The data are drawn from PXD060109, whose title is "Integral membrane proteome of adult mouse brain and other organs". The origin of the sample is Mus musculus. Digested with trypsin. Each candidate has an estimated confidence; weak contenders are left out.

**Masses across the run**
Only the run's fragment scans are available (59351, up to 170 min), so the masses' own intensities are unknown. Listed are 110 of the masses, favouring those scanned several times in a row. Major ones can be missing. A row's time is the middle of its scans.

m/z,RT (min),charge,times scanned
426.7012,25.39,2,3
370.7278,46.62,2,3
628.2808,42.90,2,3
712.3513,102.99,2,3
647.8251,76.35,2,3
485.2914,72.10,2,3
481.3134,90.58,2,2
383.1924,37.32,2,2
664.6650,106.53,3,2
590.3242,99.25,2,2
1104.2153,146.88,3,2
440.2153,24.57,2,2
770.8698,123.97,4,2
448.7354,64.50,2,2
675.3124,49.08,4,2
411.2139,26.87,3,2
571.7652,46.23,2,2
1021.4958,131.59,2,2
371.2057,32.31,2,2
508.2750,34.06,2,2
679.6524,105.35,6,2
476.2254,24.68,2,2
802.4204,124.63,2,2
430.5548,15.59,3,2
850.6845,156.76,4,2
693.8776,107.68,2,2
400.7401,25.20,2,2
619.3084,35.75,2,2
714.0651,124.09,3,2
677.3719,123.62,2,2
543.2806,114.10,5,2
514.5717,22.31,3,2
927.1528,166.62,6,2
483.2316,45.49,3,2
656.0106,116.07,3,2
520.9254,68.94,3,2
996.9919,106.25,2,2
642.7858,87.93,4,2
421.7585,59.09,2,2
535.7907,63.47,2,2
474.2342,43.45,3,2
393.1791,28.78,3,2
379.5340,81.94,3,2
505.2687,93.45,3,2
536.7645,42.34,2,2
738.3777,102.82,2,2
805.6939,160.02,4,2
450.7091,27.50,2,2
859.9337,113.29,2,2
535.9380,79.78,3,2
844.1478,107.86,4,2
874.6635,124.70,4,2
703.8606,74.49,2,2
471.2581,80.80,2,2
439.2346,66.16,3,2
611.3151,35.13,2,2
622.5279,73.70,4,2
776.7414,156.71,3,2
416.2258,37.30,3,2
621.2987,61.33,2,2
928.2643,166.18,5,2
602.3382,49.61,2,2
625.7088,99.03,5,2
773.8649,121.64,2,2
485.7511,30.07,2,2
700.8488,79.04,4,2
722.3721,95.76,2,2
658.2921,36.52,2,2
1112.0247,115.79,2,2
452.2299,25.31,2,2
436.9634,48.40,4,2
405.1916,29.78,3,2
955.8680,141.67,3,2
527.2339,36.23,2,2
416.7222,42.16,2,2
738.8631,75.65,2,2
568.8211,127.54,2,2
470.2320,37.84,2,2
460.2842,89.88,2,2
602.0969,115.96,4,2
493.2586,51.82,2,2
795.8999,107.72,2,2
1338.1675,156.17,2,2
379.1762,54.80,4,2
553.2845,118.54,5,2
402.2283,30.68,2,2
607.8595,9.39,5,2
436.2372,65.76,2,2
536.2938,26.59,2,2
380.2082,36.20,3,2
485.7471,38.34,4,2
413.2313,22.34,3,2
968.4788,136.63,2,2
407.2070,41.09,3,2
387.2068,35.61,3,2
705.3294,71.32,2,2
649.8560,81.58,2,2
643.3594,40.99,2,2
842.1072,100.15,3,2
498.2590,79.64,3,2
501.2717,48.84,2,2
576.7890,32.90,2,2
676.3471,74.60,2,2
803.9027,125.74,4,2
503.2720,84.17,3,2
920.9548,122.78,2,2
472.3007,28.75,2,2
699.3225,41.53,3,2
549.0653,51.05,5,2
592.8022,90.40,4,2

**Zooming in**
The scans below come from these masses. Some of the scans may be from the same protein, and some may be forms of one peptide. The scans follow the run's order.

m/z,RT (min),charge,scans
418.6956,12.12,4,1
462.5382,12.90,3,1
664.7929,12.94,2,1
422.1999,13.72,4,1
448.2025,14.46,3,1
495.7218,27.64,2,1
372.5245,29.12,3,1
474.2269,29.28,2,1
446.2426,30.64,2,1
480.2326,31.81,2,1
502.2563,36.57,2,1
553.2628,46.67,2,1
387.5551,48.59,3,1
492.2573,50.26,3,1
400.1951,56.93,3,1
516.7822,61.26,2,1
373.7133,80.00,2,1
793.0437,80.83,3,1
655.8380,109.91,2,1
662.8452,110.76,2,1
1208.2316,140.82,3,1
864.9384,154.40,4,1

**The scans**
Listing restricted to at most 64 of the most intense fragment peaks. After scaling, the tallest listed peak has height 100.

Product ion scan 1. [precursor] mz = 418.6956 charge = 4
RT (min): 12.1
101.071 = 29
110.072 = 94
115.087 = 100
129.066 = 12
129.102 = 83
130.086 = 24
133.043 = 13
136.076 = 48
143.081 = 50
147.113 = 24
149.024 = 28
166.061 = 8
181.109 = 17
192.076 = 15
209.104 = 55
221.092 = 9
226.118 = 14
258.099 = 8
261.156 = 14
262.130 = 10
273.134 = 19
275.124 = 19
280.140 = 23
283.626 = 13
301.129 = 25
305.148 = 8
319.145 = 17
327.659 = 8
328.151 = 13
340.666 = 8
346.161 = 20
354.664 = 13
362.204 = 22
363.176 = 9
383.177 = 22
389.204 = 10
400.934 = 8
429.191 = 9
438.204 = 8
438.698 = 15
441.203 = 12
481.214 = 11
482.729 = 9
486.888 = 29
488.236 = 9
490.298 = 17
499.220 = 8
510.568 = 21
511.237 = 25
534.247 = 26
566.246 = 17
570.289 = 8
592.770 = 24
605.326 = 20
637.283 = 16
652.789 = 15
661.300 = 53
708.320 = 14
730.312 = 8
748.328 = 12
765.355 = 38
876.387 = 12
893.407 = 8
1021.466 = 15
Fragment ions:
101.071 → imm Q
110.072 → imm H
115.087 → a2
129.066 → internal GA
129.102 → y1-H2O
130.086 → y1-NH3
133.043 → imm C(cam)
136.076 → imm Y
143.081 → b2
147.113 → y1
181.109 → internal AH-CO
209.104 → internal AH
221.092 → internal YG
261.156 → y2
273.134 → internal HY-CO
275.124 → internal HH
280.140 → internal AAH
301.129 → internal HY
346.161 → internal AHH
354.664 → b7 2+
362.204 → y3
383.177 → y6 2+
400.934 → y14 4+
438.204 → y7-H2O 2+
438.698 → y7-NH3 2+
441.203 → y11 3+
482.729 → y8 2+
486.888 → y12 3+
488.236 → b5
490.298 → y4
510.568 → y13 3+
511.237 → y9 2+
534.247 → y14 3+
592.770 → y10 2+
605.326 → y5
652.789 → y11-NH3 2+
661.300 → y11 2+
708.320 → b7
748.328 → y6-NH3
765.355 → y6
876.387 → y7-NH3
893.407 → y7
1021.466 → y9
Top hit: AAAHHYGAQC[Carbamidomethyl]DKTNK (confidence 0.99)
Protein: NADH dehydrogenase [ubiquinone] 1 alpha subcomplex subunit 8 (Ndufa8, Q9DCJ5)

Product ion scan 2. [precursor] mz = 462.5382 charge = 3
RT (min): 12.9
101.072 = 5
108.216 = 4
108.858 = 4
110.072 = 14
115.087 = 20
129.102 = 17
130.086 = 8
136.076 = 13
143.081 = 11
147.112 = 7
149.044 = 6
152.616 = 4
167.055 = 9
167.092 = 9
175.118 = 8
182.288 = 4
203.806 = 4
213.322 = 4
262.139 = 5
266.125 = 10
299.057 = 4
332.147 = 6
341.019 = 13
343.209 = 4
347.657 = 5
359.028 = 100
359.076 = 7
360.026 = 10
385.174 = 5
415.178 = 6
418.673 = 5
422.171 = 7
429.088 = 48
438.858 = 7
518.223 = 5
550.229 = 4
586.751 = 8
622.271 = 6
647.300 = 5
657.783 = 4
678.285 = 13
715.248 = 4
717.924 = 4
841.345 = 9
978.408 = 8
Against scan 1, the neutral mass is about 286.16 Da lighter. The peaks in common include scan 1's b2 and y1. Shifted by that mass, divided by the ion's charge: that scan's y13 3+ to 415.178 (y10 3+ here), y14 3+ to 438.858 (y11 3+ here).
Fragment ions:
101.072 → imm Q
110.072 → imm H
115.087 → a2
129.102 → y1-H2O
130.086 → y1-NH3
136.076 → imm Y
143.081 → b2
147.112 → y1
262.139 → y2
415.178 → y10 3+
422.171 → y3
438.858 → y11 3+
550.229 → y4
586.751 → y9 2+
622.271 → y10 2+
657.783 → y11 2+
678.285 → y6
841.345 → y7
978.408 → y8
Top hit: AAAH[Carbamidomethyl]HYGAQC[Carbamidomethyl]DK (confidence 0.50); AAAHH[Carbamidomethyl]YGAQC[Carbamidomethyl]DK (confidence 0.25)
Protein: NADH dehydrogenase [ubiquinone] 1 alpha subcomplex subunit 8 (Ndufa8, Q9DCJ5), if the peptide is right

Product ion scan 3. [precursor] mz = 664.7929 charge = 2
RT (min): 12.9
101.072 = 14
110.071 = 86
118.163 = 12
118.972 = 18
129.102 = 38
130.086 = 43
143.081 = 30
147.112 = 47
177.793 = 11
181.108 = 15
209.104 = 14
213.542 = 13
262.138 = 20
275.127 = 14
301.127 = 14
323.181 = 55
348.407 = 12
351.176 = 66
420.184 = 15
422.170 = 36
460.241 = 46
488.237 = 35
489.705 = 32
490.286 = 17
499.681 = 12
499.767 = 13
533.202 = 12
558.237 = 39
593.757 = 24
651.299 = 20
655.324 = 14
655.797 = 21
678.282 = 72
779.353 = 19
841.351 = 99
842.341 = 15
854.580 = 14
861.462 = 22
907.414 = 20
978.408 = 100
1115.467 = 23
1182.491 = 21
Against scan 1, this peptide measures about 343.18 Da lighter. The peaks in common include scan 1's b2, b5 and y1. Moved by the same mass, divided by the ion's charge: that scan's y5 to 262.138 (y2 here), y6 to 422.170 (y3 here), y9 to 678.282 (y6 here), y11 2+ to 489.705 (y8 2+ here).
Fragment ions:
101.072 → imm Q
110.071 → imm H
129.102 → y1-H2O
130.086 → y1-NH3
143.081 → b2
147.112 → y1
181.108 → internal AH-CO
209.104 → internal AH
262.138 → y2
275.127 → internal HH
301.127 → internal HY
323.181 → a4
351.176 → b4
420.184 → internal YGAQ
422.170 → y3
460.241 → a5
488.237 → b5
489.705 → y8 2+
533.202 → y4-NH3
558.237 → y9 2+
593.757 → y10 2+
651.299 → b6
655.797 → parent-H2O 2+
678.282 → y6
779.353 → b8
841.351 → y7
907.414 → b9
978.408 → y8
1115.467 → y9
1182.491 → b11
Top hit: AAAHHYGAQC[Carbamidomethyl]DK (confidence 0.99)
Protein: NADH dehydrogenase [ubiquinone] 1 alpha subcomplex subunit 8 (Ndufa8, Q9DCJ5)

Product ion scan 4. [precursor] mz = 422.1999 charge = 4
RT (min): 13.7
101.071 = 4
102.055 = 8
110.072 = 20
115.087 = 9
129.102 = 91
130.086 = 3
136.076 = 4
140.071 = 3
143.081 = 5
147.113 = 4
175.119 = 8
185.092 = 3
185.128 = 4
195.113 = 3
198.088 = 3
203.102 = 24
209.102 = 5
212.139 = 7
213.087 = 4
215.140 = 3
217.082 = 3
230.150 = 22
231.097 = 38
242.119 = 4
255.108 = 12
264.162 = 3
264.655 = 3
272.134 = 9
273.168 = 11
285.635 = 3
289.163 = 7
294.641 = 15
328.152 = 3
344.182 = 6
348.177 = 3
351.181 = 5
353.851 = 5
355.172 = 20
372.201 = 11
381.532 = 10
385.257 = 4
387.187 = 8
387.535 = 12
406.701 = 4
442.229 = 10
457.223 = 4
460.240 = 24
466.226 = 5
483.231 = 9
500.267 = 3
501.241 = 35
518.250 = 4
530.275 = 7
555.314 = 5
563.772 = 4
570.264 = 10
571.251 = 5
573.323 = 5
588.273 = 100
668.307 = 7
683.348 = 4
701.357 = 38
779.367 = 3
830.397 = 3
Fragment ions:
101.071 → imm Q
110.072 → imm H
115.087 → a2
129.102 → y1-H2O
130.086 → y1-NH3
136.076 → imm Y
143.081 → b2
147.113 → y1
351.181 → b4
518.250 → y9 2+
668.307 → y11 2+
779.367 → b8
Top hit: AAAHHYGAQC[Propionamide]DKTNK (confidence 0.35)
Protein: NADH dehydrogenase [ubiquinone] 1 alpha subcomplex subunit 8 (Ndufa8, Q9DCJ5), if the peptide is right

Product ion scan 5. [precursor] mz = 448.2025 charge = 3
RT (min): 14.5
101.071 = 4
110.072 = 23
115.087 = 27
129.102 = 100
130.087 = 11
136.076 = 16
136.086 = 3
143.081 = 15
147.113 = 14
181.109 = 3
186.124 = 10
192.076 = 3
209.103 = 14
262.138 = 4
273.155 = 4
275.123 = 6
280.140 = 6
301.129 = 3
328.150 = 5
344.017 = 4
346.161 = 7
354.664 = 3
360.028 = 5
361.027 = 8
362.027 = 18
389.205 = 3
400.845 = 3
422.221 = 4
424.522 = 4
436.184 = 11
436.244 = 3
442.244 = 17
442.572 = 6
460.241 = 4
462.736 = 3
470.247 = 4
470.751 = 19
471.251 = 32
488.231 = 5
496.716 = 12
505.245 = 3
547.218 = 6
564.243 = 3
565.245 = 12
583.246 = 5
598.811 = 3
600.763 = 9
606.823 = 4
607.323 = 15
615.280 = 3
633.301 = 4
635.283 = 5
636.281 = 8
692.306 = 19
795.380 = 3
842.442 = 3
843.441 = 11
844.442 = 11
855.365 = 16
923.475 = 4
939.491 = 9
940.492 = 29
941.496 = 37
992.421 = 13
Relative to scan 3, this peptide measures about 14.01 Da heavier. Recurring here: that scan's b2, b5, y1 and y2. Shifted by that mass, divided by the ion's charge: that scan's y3 to 436.184, y6 to 692.306, y7 to 855.365, y8 to 992.421, y8 2+ to 496.716.
Fragment ions:
101.071 → imm Q
110.072 → imm H
115.087 → a2
129.102 → y1-H2O
130.087 → y1-NH3
136.076 → imm Y
143.081 → b2
147.113 → y1
186.124 → a3
262.138 → y2
280.140 → internal AAH
346.161 → internal AHH
354.664 → b7 2+
400.845 → y10 3+
424.522 → y11 3+
436.184 → y3
460.241 → a5
488.231 → b5
496.716 → y8 2+
547.218 → y4-NH3
564.243 → y4
565.245 → y9 2+
600.763 → y10 2+
635.283 → y5
636.281 → y11 2+
692.306 → y6
855.365 → y7
992.421 → y8
Top hit: AAAHHYGAQC[Propionamide]DK (confidence 0.90)
Protein: NADH dehydrogenase [ubiquinone] 1 alpha subcomplex subunit 8 (Ndufa8, Q9DCJ5)

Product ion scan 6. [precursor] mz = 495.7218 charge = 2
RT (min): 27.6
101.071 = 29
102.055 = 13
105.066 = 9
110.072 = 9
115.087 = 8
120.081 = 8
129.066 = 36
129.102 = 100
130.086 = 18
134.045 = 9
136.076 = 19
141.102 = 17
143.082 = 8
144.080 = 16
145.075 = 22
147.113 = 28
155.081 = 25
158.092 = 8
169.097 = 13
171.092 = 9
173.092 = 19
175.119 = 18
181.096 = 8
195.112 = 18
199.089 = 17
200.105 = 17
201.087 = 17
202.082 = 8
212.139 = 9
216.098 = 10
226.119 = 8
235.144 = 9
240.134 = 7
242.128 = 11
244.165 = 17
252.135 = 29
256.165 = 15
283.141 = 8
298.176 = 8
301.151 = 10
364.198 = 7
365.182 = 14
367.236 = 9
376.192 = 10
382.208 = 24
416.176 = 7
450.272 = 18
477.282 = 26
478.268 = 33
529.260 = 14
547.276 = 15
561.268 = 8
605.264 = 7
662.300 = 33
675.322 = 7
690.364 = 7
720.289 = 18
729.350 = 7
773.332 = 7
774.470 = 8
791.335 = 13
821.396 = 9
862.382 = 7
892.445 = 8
Fragment ions:
101.071 → a2
102.055 → imm E
129.066 → b2
134.045 → y1
200.105 → b3
529.260 → y5-H2O
547.276 → y5
662.300 → y6
773.332 → y7-H2O
791.335 → y7
862.382 → y8
Top hit: GAAEDGDKLD (confidence 0.99)
Protein: B-cell receptor-associated protein 31 (Bcap31, Q61335)

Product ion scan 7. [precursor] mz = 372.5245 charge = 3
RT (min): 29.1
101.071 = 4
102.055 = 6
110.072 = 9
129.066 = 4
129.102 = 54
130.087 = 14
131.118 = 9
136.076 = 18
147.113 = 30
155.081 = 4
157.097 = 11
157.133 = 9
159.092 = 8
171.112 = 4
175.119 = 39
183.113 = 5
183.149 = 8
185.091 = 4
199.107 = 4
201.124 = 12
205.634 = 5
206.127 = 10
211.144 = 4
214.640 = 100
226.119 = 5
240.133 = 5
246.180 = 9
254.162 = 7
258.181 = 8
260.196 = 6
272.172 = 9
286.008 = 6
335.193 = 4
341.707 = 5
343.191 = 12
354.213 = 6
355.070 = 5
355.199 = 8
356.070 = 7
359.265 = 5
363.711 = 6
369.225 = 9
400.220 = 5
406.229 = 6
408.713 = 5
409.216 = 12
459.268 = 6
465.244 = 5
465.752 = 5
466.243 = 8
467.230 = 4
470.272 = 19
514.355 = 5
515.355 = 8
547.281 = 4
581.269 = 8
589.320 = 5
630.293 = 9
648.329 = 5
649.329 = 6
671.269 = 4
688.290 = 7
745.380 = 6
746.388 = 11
Fragment ions: none
Top hit: not identified

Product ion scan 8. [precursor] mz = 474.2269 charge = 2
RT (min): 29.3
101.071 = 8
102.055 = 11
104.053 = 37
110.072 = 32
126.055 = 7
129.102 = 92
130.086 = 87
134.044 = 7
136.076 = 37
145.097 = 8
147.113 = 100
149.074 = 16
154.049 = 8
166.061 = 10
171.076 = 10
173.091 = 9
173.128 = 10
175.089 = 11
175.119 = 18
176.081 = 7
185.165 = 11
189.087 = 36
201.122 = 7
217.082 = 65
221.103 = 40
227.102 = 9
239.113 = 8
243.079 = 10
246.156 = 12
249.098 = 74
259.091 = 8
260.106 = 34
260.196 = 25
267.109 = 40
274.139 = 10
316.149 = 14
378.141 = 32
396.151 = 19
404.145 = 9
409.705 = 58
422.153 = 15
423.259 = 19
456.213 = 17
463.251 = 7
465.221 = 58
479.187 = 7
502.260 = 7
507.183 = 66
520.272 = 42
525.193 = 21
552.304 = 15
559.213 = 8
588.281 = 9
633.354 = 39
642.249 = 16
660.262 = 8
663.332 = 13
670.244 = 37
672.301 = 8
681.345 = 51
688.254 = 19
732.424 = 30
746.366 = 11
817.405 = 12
Fragment ions:
102.055 → a1
110.072 → imm H
129.102 → y1-H2O
130.086 → y1-NH3
136.076 → imm Y
147.113 → y1
239.113 → a2
249.098 → b2-H2O
259.091 → internal EE
260.196 → y2
267.109 → b2
378.141 → b3-H2O
396.151 → b3
404.145 → internal EEY-H2O
409.705 → y6 2+
422.153 → internal EEY
423.259 → y3
465.221 → parent-H2O 2+
507.183 → b4-H2O
525.193 → b4
552.304 → y4
559.213 → internal HEEY
660.262 → a5
663.332 → y5-H2O
670.244 → b5-H2O
681.345 → y5
688.254 → b5
Top hit: EHEEYLK (confidence 0.99)
Protein: DDRGK domain-containing protein 1 (Ddrgk1, Q80WW9)

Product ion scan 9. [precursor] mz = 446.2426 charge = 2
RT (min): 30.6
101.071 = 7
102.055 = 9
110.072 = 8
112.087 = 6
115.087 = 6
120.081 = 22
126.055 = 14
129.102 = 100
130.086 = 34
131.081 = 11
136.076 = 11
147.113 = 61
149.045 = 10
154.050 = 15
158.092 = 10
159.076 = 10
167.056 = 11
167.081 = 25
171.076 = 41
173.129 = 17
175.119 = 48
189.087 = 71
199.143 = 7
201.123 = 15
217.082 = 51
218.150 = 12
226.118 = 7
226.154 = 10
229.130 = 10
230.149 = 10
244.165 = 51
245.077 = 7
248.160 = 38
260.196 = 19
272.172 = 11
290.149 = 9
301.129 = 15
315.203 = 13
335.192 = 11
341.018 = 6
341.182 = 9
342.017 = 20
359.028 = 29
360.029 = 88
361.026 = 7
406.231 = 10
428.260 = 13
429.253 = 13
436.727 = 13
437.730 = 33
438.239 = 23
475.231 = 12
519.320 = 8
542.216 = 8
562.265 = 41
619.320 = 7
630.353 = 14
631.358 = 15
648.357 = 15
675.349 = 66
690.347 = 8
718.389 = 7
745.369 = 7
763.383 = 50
Fragment ions:
102.055 → imm E
129.102 → y1-H2O
130.086 → y1-NH3
147.113 → y1
226.118 → b2-H2O
230.149 → y2-H2O
248.160 → y2
335.192 → y3
406.231 → y4
437.730 → parent-NH3 2+
519.320 → y5
630.353 → y6-H2O
648.357 → y6
745.369 → b7
763.383 → y7
Top hit: KDELASTK (confidence 0.99)
Protein: B-cell receptor-associated protein 31 (Bcap31, Q61335)

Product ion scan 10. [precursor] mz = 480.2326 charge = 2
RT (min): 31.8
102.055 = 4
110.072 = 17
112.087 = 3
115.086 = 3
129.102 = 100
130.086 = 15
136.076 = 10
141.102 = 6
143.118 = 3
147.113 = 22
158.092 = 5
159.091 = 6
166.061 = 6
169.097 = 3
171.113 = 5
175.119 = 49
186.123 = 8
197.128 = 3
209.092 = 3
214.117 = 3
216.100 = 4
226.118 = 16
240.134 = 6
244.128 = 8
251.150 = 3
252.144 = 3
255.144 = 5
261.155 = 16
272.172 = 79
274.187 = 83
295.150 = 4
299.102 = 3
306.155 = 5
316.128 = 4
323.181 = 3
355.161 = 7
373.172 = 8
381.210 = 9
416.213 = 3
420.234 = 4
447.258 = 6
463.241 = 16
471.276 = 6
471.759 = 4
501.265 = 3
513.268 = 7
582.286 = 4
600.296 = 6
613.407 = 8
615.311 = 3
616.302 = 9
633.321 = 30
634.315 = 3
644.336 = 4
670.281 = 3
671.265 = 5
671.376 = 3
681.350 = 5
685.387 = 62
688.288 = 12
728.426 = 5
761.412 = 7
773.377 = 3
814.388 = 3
Fragment ions:
102.055 → imm E
112.087 → imm R-NH3
158.092 → y1-NH3
159.091 → imm W
175.119 → y1
255.144 → y2-NH3
272.172 → y2
316.128 → b2
355.161 → internal EKD-H2O
373.172 → internal EKD
644.336 → y5
670.281 → b5-H2O
671.265 → b5-NH3
688.288 → b5
773.377 → y6
Top hit: WEEKDPR (confidence 0.85)
Protein: NADH dehydrogenase [ubiquinone] 1 alpha subcomplex subunit 8 (Ndufa8, Q9DCJ5)

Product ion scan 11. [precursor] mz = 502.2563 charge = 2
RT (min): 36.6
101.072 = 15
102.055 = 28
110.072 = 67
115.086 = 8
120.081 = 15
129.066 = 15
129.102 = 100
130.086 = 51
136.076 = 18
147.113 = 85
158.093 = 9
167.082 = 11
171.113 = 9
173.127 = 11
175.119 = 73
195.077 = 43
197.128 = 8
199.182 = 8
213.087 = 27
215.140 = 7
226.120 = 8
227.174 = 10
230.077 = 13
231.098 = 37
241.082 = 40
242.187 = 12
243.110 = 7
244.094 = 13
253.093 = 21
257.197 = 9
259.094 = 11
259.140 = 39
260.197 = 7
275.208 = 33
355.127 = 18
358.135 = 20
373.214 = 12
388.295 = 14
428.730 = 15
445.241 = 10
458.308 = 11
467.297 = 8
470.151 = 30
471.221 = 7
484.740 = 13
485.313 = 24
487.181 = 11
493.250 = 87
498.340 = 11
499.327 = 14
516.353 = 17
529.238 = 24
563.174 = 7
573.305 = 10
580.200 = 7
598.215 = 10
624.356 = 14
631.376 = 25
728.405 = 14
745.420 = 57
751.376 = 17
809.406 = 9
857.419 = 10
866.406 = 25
Fragment ions:
101.072 → imm Q
102.055 → a1
129.102 → y1-H2O
130.086 → y1-NH3
147.113 → y1
230.077 → internal ND
231.098 → a2
241.082 → b2-H2O
242.187 → internal LK
244.094 → internal EN
257.197 → y2-H2O
259.094 → b2
275.208 → y2
355.127 → b3-H2O
358.135 → internal NDQ
373.214 → y6 2+
388.295 → y3
428.730 → y7-H2O 2+
470.151 → b4-H2O
471.221 → internal NDQL
487.181 → internal ENDQ
493.250 → parent-H2O 2+
498.340 → y4-H2O
499.327 → y4-NH3
516.353 → y4
598.215 → b5-H2O
631.376 → y5
745.420 → y6
Top hit: EENDQLKK (confidence 0.99)
Protein: B-cell receptor-associated protein 31 (Bcap31, Q61335)

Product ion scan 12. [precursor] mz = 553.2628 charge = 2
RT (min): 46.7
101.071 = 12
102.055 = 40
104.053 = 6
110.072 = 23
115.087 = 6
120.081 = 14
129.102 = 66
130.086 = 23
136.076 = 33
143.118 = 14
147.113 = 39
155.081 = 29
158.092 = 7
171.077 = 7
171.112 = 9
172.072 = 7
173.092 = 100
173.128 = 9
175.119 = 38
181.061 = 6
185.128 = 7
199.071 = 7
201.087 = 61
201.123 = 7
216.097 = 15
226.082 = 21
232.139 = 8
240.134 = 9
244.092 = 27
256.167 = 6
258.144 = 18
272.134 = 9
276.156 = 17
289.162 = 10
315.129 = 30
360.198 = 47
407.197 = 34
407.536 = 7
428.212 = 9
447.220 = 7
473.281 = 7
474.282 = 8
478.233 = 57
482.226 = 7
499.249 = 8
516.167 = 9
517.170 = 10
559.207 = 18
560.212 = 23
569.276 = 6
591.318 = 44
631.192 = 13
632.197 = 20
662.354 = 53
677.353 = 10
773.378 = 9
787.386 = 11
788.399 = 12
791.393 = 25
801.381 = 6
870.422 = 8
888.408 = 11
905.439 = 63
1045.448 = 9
Fragment ions:
102.055 → imm E
104.053 → imm M
129.102 → y1-H2O
130.086 → y1-NH3
147.113 → y1
173.092 → a2
185.128 → internal AL
201.087 → b2
216.097 → internal EN-CO
226.082 → internal EN-H2O
244.092 → internal EN
256.167 → internal ALA
258.144 → y2-H2O
276.156 → y2
315.129 → b3
407.197 → y3
428.212 → internal NEAL
478.233 → y4
591.318 → y5
662.354 → y6
791.393 → y7
888.408 → y8-NH3
905.439 → y8
Top hit: AENEALAMQ[Deamidated]K (confidence 0.99)
Protein: B-cell receptor-associated protein 31 (Bcap31, Q61335)

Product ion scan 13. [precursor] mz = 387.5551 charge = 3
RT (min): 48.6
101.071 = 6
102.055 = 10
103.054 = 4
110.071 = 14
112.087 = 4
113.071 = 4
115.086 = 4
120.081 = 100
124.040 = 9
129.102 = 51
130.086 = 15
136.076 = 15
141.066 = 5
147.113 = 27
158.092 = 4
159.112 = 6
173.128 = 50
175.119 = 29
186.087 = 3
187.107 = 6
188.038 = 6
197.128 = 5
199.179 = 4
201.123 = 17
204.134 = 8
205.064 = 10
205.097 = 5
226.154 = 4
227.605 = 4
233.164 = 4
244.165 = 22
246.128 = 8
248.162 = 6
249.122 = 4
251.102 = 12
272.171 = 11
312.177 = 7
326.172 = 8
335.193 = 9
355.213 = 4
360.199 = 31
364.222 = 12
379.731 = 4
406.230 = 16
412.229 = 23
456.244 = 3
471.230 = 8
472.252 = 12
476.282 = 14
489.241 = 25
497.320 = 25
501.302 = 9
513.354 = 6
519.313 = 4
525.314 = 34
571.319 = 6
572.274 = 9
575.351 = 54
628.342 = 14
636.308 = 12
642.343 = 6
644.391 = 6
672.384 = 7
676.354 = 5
Fragment ions:
102.055 → imm E
129.102 → a1
130.086 → y1-NH3
147.113 → y1
248.162 → y2
335.193 → y3
406.230 → y4
501.302 → y5-H2O
519.313 → y5
642.343 → b5
Top hit: K[Formyl]LKDELASTK (confidence 0.20); KLK[Formyl]DELASTK (confidence 0.15)
Protein: B-cell receptor-associated protein 31 (Bcap31, Q61335), if the peptide is right

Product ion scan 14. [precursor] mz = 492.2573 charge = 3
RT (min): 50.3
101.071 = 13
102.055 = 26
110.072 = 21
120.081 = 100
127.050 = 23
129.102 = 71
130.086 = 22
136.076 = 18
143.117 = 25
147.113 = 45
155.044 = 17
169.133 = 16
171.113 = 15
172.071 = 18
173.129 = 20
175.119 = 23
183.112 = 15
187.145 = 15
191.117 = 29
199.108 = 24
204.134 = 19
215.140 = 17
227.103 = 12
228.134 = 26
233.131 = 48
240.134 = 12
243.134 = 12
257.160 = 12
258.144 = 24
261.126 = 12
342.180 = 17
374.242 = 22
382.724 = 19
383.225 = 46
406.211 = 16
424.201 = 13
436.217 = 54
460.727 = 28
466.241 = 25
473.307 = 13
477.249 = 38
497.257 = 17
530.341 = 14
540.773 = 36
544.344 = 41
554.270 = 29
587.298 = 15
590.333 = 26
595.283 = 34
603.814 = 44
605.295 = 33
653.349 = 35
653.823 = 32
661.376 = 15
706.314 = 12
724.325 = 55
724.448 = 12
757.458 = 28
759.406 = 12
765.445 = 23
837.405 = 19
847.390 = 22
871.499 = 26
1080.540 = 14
Fragment ions:
101.071 → imm Q
102.055 → imm E
129.102 → y1-H2O
130.086 → y1-NH3
147.113 → y1
215.140 → a2
243.134 → b2
257.160 → y2-H2O
258.144 → y2-NH3
406.211 → y3
477.249 → y4
590.333 → y5
661.376 → y6
Top hit: LEKAENEALAMQK (confidence 0.90)
Protein: B-cell receptor-associated protein 31 (Bcap31, Q61335)
Likely interfering peptide: INNVAVAVGK (2+), giving y2 204.134, b2 228.134, b3 342.180, y4 374.242, y5 473.307, y6 544.344, y8 757.458, y9 871.499

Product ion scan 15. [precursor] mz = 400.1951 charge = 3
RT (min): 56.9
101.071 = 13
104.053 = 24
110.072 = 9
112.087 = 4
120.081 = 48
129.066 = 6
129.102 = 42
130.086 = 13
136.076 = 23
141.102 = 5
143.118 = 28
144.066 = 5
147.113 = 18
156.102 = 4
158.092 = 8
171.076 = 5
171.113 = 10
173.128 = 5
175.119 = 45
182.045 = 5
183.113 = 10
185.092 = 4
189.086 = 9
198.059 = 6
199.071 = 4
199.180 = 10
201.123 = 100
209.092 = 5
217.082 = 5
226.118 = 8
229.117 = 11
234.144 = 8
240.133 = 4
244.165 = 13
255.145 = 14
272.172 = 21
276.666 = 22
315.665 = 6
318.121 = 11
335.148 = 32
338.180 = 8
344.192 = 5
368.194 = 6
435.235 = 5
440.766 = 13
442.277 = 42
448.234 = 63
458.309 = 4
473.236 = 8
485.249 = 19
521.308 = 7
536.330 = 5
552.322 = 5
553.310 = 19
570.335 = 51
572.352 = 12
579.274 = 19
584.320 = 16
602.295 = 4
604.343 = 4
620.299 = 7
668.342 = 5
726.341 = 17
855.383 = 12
Fragment ions:
104.053 → imm M
112.087 → imm R-NH3
120.081 → imm F
158.092 → y1-NH3
175.119 → y1
199.071 → b2-NH3
318.121 → y2-NH3
335.148 → y2
344.192 → b3
448.234 → y3
473.236 → b4
579.274 → y4
602.295 → b5-H2O
620.299 → b5
726.341 → y5
855.383 → y6
Top hit: TNKEFMLC[Carbamidomethyl]R (confidence 0.99)
Protein: NADH dehydrogenase [ubiquinone] 1 alpha subcomplex subunit 8 (Ndufa8, Q9DCJ5)

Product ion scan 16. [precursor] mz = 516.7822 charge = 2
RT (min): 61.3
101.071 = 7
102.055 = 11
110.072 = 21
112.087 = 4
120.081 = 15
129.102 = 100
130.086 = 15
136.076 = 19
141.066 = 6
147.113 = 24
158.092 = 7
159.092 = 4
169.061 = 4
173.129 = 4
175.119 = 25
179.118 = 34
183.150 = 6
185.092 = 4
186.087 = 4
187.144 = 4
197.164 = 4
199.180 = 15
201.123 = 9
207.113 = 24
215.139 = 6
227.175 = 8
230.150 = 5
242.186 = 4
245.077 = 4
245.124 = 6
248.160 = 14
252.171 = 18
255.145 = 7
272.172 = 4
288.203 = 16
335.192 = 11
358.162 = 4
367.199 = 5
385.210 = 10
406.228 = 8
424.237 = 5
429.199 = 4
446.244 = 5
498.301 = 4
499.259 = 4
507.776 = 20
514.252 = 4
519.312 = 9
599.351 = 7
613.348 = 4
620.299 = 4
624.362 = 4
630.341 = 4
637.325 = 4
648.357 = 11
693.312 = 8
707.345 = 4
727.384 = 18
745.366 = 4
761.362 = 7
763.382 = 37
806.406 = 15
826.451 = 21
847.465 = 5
Relative to scan 9, the neutral mass is about 141.08 Da heavier. The peaks in common include scan 9's y1, y2, y3, y4, y5, y6 and y7.
Fragment ions:
102.055 → imm E
129.102 → y1-H2O
130.086 → y1-NH3
147.113 → y1
230.150 → y2-H2O
242.186 → a2
248.160 → y2
252.171 → b2-H2O
335.192 → y3
358.162 → internal DEL
367.199 → b3-H2O
385.210 → b3
406.228 → y4
429.199 → internal DELA
446.244 → y8 2+
507.776 → parent-H2O 2+
514.252 → b4
519.312 → y5
630.341 → y6-H2O
648.357 → y6
745.366 → y7-H2O
763.382 → y7
Top hit: [Formyl]-LKDELASTK (confidence 0.90)
Protein: B-cell receptor-associated protein 31 (Bcap31, Q61335)

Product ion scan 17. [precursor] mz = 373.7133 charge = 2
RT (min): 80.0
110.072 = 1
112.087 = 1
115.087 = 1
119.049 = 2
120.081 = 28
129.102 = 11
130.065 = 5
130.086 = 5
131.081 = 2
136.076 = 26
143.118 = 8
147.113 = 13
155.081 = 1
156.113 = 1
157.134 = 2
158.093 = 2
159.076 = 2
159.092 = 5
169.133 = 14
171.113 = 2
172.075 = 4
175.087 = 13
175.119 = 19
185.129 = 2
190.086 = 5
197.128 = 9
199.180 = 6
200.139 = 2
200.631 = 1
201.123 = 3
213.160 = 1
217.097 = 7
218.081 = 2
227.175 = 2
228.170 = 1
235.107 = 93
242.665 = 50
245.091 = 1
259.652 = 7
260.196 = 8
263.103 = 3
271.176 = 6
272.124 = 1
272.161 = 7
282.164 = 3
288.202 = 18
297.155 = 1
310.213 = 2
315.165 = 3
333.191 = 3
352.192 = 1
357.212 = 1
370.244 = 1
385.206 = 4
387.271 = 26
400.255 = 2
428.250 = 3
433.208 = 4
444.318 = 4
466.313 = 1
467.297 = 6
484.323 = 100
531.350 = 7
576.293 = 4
Fragment ions: none
Top hit: no reliable match

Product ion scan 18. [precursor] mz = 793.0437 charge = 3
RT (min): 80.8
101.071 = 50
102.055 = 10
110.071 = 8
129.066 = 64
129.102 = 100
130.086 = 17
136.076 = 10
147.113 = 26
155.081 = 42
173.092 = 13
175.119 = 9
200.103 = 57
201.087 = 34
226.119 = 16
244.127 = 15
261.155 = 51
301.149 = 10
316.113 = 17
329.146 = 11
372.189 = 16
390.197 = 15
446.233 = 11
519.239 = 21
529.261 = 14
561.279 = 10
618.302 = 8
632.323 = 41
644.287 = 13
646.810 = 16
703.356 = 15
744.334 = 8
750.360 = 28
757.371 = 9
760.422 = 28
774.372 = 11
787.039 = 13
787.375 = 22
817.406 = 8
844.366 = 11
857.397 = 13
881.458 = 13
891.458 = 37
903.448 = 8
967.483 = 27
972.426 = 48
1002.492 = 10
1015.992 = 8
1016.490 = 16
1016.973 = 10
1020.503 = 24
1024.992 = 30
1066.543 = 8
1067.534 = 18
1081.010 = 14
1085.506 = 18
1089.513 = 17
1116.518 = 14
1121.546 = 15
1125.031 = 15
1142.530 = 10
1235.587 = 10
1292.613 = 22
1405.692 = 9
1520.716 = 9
Compared with scan 6, the neutral mass is about 1386.68 Da heavier. Shared peaks include that scan's b2 and b3. Shifted by that mass: that scan's y1 to 1520.716 (y13 here).
Fragment ions:
101.071 → a2
102.055 → imm E
129.066 → b2
129.102 → y1-H2O
130.086 → y1-NH3
147.113 → y1
173.092 → internal AE-CO
200.103 → b3
201.087 → internal AE
244.127 → y2-NH3
261.155 → y2
301.149 → a4
316.113 → internal AED
329.146 → b4
372.189 → y3-H2O
390.197 → y3
446.233 → y7 2+
519.239 → y4
561.279 → y9 2+
618.302 → y10 2+
632.323 → y5
646.810 → y11 2+
703.356 → y12 2+
750.360 → y20 3+
760.422 → y6
787.039 → parent-H2O 3+
787.375 → parent-NH3 3+
817.406 → y14 2+
857.397 → b9
881.458 → y15 2+
891.458 → y7
967.483 → y17 2+
972.426 → b10
1002.492 → y8-H2O
1015.992 → y18-H2O 2+
1016.490 → y18-H2O 2+ iso1
1020.503 → y8
1024.992 → y18 2+
1081.010 → y19-NH3 2+
1085.506 → b11
1089.513 → y19 2+
1116.518 → y20-NH3 2+
1121.546 → y9
1125.031 → y20 2+
1142.530 → b12
1235.587 → y10
1292.613 → y11
1405.692 → y12
1520.716 → y13
Top hit: GAAEDGDKLDIGNTEMKLEENK (confidence 0.99)
Protein: B-cell receptor-associated protein 31 (Bcap31, Q61335)

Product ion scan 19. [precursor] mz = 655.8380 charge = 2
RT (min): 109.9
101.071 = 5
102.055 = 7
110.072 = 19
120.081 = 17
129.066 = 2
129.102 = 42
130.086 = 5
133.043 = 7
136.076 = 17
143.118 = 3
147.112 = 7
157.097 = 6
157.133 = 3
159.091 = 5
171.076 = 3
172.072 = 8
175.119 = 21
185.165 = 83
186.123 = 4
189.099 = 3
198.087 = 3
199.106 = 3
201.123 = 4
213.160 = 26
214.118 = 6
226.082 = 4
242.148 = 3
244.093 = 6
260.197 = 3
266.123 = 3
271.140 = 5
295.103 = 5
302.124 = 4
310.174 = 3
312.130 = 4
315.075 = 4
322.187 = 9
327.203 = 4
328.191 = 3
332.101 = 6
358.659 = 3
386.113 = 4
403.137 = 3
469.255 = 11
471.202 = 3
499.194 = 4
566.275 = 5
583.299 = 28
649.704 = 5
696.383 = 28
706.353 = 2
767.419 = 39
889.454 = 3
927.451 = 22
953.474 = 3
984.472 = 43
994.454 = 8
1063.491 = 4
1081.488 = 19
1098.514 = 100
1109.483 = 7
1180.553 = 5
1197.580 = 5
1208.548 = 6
Fragment ions:
120.081 → imm F
133.043 → imm C(cam)
172.072 → internal NG
175.119 → y1
185.165 → a2
186.123 → internal VN-CO
213.160 → b2
214.118 → internal VN
271.140 → internal VNG
310.174 → b3-NH3
322.187 → y2
327.203 → b3
332.101 → internal NGC[Carbamidomethyl]
403.137 → internal NGC[Carbamidomethyl]A
469.255 → y3
566.275 → y4-NH3
583.299 → y4
696.383 → y5
767.419 → y6
927.451 → y7
984.472 → y8
1081.488 → y9-NH3
1098.514 → y9
1180.553 → y10-NH3
1197.580 → y10
Top hit: LVNGC[Carbamidomethyl]ALNFFR (confidence 0.99)
Protein: NADH dehydrogenase [ubiquinone] 1 alpha subcomplex subunit 8 (Ndufa8, Q9DCJ5)

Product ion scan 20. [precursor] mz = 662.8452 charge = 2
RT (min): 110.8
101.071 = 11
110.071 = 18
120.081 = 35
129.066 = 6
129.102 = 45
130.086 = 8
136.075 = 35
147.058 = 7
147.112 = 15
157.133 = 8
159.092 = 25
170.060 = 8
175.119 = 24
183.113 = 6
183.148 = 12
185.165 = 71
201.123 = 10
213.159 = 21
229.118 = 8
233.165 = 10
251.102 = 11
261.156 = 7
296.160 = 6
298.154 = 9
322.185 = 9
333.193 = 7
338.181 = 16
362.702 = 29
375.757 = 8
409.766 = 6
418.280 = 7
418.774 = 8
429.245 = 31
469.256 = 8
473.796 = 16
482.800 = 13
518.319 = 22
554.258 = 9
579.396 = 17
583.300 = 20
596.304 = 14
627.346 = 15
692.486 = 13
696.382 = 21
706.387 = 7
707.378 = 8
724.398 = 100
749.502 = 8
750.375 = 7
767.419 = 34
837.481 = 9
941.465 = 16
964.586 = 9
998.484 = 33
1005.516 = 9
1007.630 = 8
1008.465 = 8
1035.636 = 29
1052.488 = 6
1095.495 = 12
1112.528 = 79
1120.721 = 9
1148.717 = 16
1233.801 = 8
Compared with scan 19, the neutral mass is about 14.01 Da heavier. Shared peaks include that scan's b2, y1, y2, y3, y4, y5 and y6. Moved by the same mass: that scan's y7 to 941.465, y8 to 998.484, y9 to 1112.528.
Fragment ions:
120.081 → imm F
175.119 → y1
185.165 → a2
213.159 → b2
322.185 → y2
469.256 → y3
583.300 → y4
696.382 → y5
767.419 → y6
941.465 → y7
998.484 → y8
1095.495 → y9-NH3
1112.528 → y9
Top hit: LVNGC[Propionamide]ALNFFR (confidence 0.90)
Protein: NADH dehydrogenase [ubiquinone] 1 alpha subcomplex subunit 8 (Ndufa8, Q9DCJ5)

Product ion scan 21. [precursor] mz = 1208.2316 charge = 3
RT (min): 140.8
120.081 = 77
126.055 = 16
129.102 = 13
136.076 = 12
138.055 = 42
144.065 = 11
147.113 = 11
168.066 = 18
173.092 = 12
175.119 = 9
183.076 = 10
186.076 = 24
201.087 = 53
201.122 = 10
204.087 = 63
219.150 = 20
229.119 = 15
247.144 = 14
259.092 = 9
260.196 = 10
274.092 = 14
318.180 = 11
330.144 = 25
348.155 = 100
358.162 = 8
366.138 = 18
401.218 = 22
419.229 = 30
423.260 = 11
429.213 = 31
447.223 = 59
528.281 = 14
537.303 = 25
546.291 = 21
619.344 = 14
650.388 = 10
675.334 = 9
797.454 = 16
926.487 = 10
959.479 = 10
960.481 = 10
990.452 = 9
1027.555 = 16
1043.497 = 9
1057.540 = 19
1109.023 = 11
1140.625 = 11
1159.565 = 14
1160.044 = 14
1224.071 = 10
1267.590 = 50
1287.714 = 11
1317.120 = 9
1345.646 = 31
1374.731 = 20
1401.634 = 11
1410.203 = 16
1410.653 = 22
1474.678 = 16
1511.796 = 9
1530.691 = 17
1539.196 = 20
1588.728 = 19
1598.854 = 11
Fragment ions:
120.081 → imm F
129.102 → y1-H2O
136.076 → imm Y
147.113 → y1
173.092 → a2
183.076 → b2-H2O
201.087 → b2
201.122 → internal VE-CO
219.150 → internal FV-CO
229.119 → internal VE
247.144 → internal FV
259.092 → internal EE
260.196 → y2
318.180 → internal AFV
330.144 → b3-H2O
348.155 → b3
358.162 → internal VEE
419.229 → a4
423.260 → y3
429.213 → b4-H2O
447.223 → b4
528.281 → b5-H2O
537.303 → y4
546.291 → b5
650.388 → y5
675.334 → b6
797.454 → y6
926.487 → y7
990.452 → b9
1027.555 → y8
1043.497 → y17 2+
1109.023 → y18 2+
1140.625 → y9
1159.565 → y19 2+
1224.071 → y20 2+
1267.590 → y21 2+
1317.120 → y22 2+
1345.646 → y23 2+
1374.731 → y11
1401.634 → y24-NH3 2+
1474.678 → y25 2+
1511.796 → y12
1530.691 → y26-NH3 2+
1539.196 → y26 2+
1588.728 → y27 2+
Top hit: EAFVVEEEGVSETMTEEQSHSFLTEFINYIK (confidence 0.99)
Protein: DDRGK domain-containing protein 1 (Ddrgk1, Q80WW9)

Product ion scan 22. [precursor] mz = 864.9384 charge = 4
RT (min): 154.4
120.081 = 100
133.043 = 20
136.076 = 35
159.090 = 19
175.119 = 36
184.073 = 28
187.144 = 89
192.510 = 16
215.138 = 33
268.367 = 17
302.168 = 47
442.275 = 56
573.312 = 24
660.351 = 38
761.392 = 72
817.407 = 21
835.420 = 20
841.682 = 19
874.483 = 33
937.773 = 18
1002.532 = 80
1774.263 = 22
Fragment ions: none
Top hit: no confident match

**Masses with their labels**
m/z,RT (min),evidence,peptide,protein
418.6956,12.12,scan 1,AAAHHYGAQC[Carbamidomethyl]DKTNK,Ndufa8
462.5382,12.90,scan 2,AAAH[Carbamidomethyl]HYGAQC[Carbamidomethyl]DK (uncertain),"Ndufa8, if the peptide is right"
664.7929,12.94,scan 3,AAAHHYGAQC[Carbamidomethyl]DK,Ndufa8
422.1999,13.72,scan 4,AAAHHYGAQC[Propionamide]DKTNK (only a guess),"Ndufa8, if the peptide is right"
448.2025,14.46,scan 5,AAAHHYGAQC[Propionamide]DK,Ndufa8
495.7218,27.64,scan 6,GAAEDGDKLD,Bcap31
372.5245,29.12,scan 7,unassigned,-
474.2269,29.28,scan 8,EHEEYLK,Ddrgk1
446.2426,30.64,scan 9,KDELASTK,Bcap31
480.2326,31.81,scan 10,WEEKDPR,Ndufa8
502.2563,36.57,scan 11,EENDQLKK,Bcap31
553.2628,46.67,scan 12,AENEALAMQ[Deamidated]K,Bcap31
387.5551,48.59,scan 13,K[Formyl]LKDELASTK (only a guess),"Bcap31, if the peptide is right"
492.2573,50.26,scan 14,LEKAENEALAMQK,Bcap31
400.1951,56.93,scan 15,TNKEFMLC[Carbamidomethyl]R,Ndufa8
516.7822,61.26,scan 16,[Formyl]-LKDELASTK,Bcap31
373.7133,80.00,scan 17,unassigned,-
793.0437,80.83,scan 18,GAAEDGDKLDIGNTEMKLEENK,Bcap31
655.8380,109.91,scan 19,LVNGC[Carbamidomethyl]ALNFFR,Ndufa8
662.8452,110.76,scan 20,LVNGC[Propionamide]ALNFFR,Ndufa8
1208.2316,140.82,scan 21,EAFVVEEEGVSETMTEEQSHSFLTEFINYIK,Ddrgk1
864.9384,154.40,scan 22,unassigned,-

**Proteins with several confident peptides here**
- Scans 1, 3, 5, 10, 15, 19 and 20: 5 peptides of NADH dehydrogenase [ubiquinone] 1 alpha subcomplex subunit 8 (Ndufa8, Q9DCJ5). These scans cover residues 27-54 and 62-72 of its 172 residues. Scans 2 and 4 may belong here too.
- Scans 6, 9, 11, 12, 14, 16 and 18: 7 peptides of B-cell receptor-associated protein 31 (Bcap31, Q61335). These scans cover residues 152-181, 190-198 and 201-213 of its 245 residues. Scan 13 may belong here too.
- Scans 8 and 21: 2 peptides of DDRGK domain-containing protein 1 (Ddrgk1, Q80WW9). These scans cover residues 186-192 and 195-225 of its 315 residues.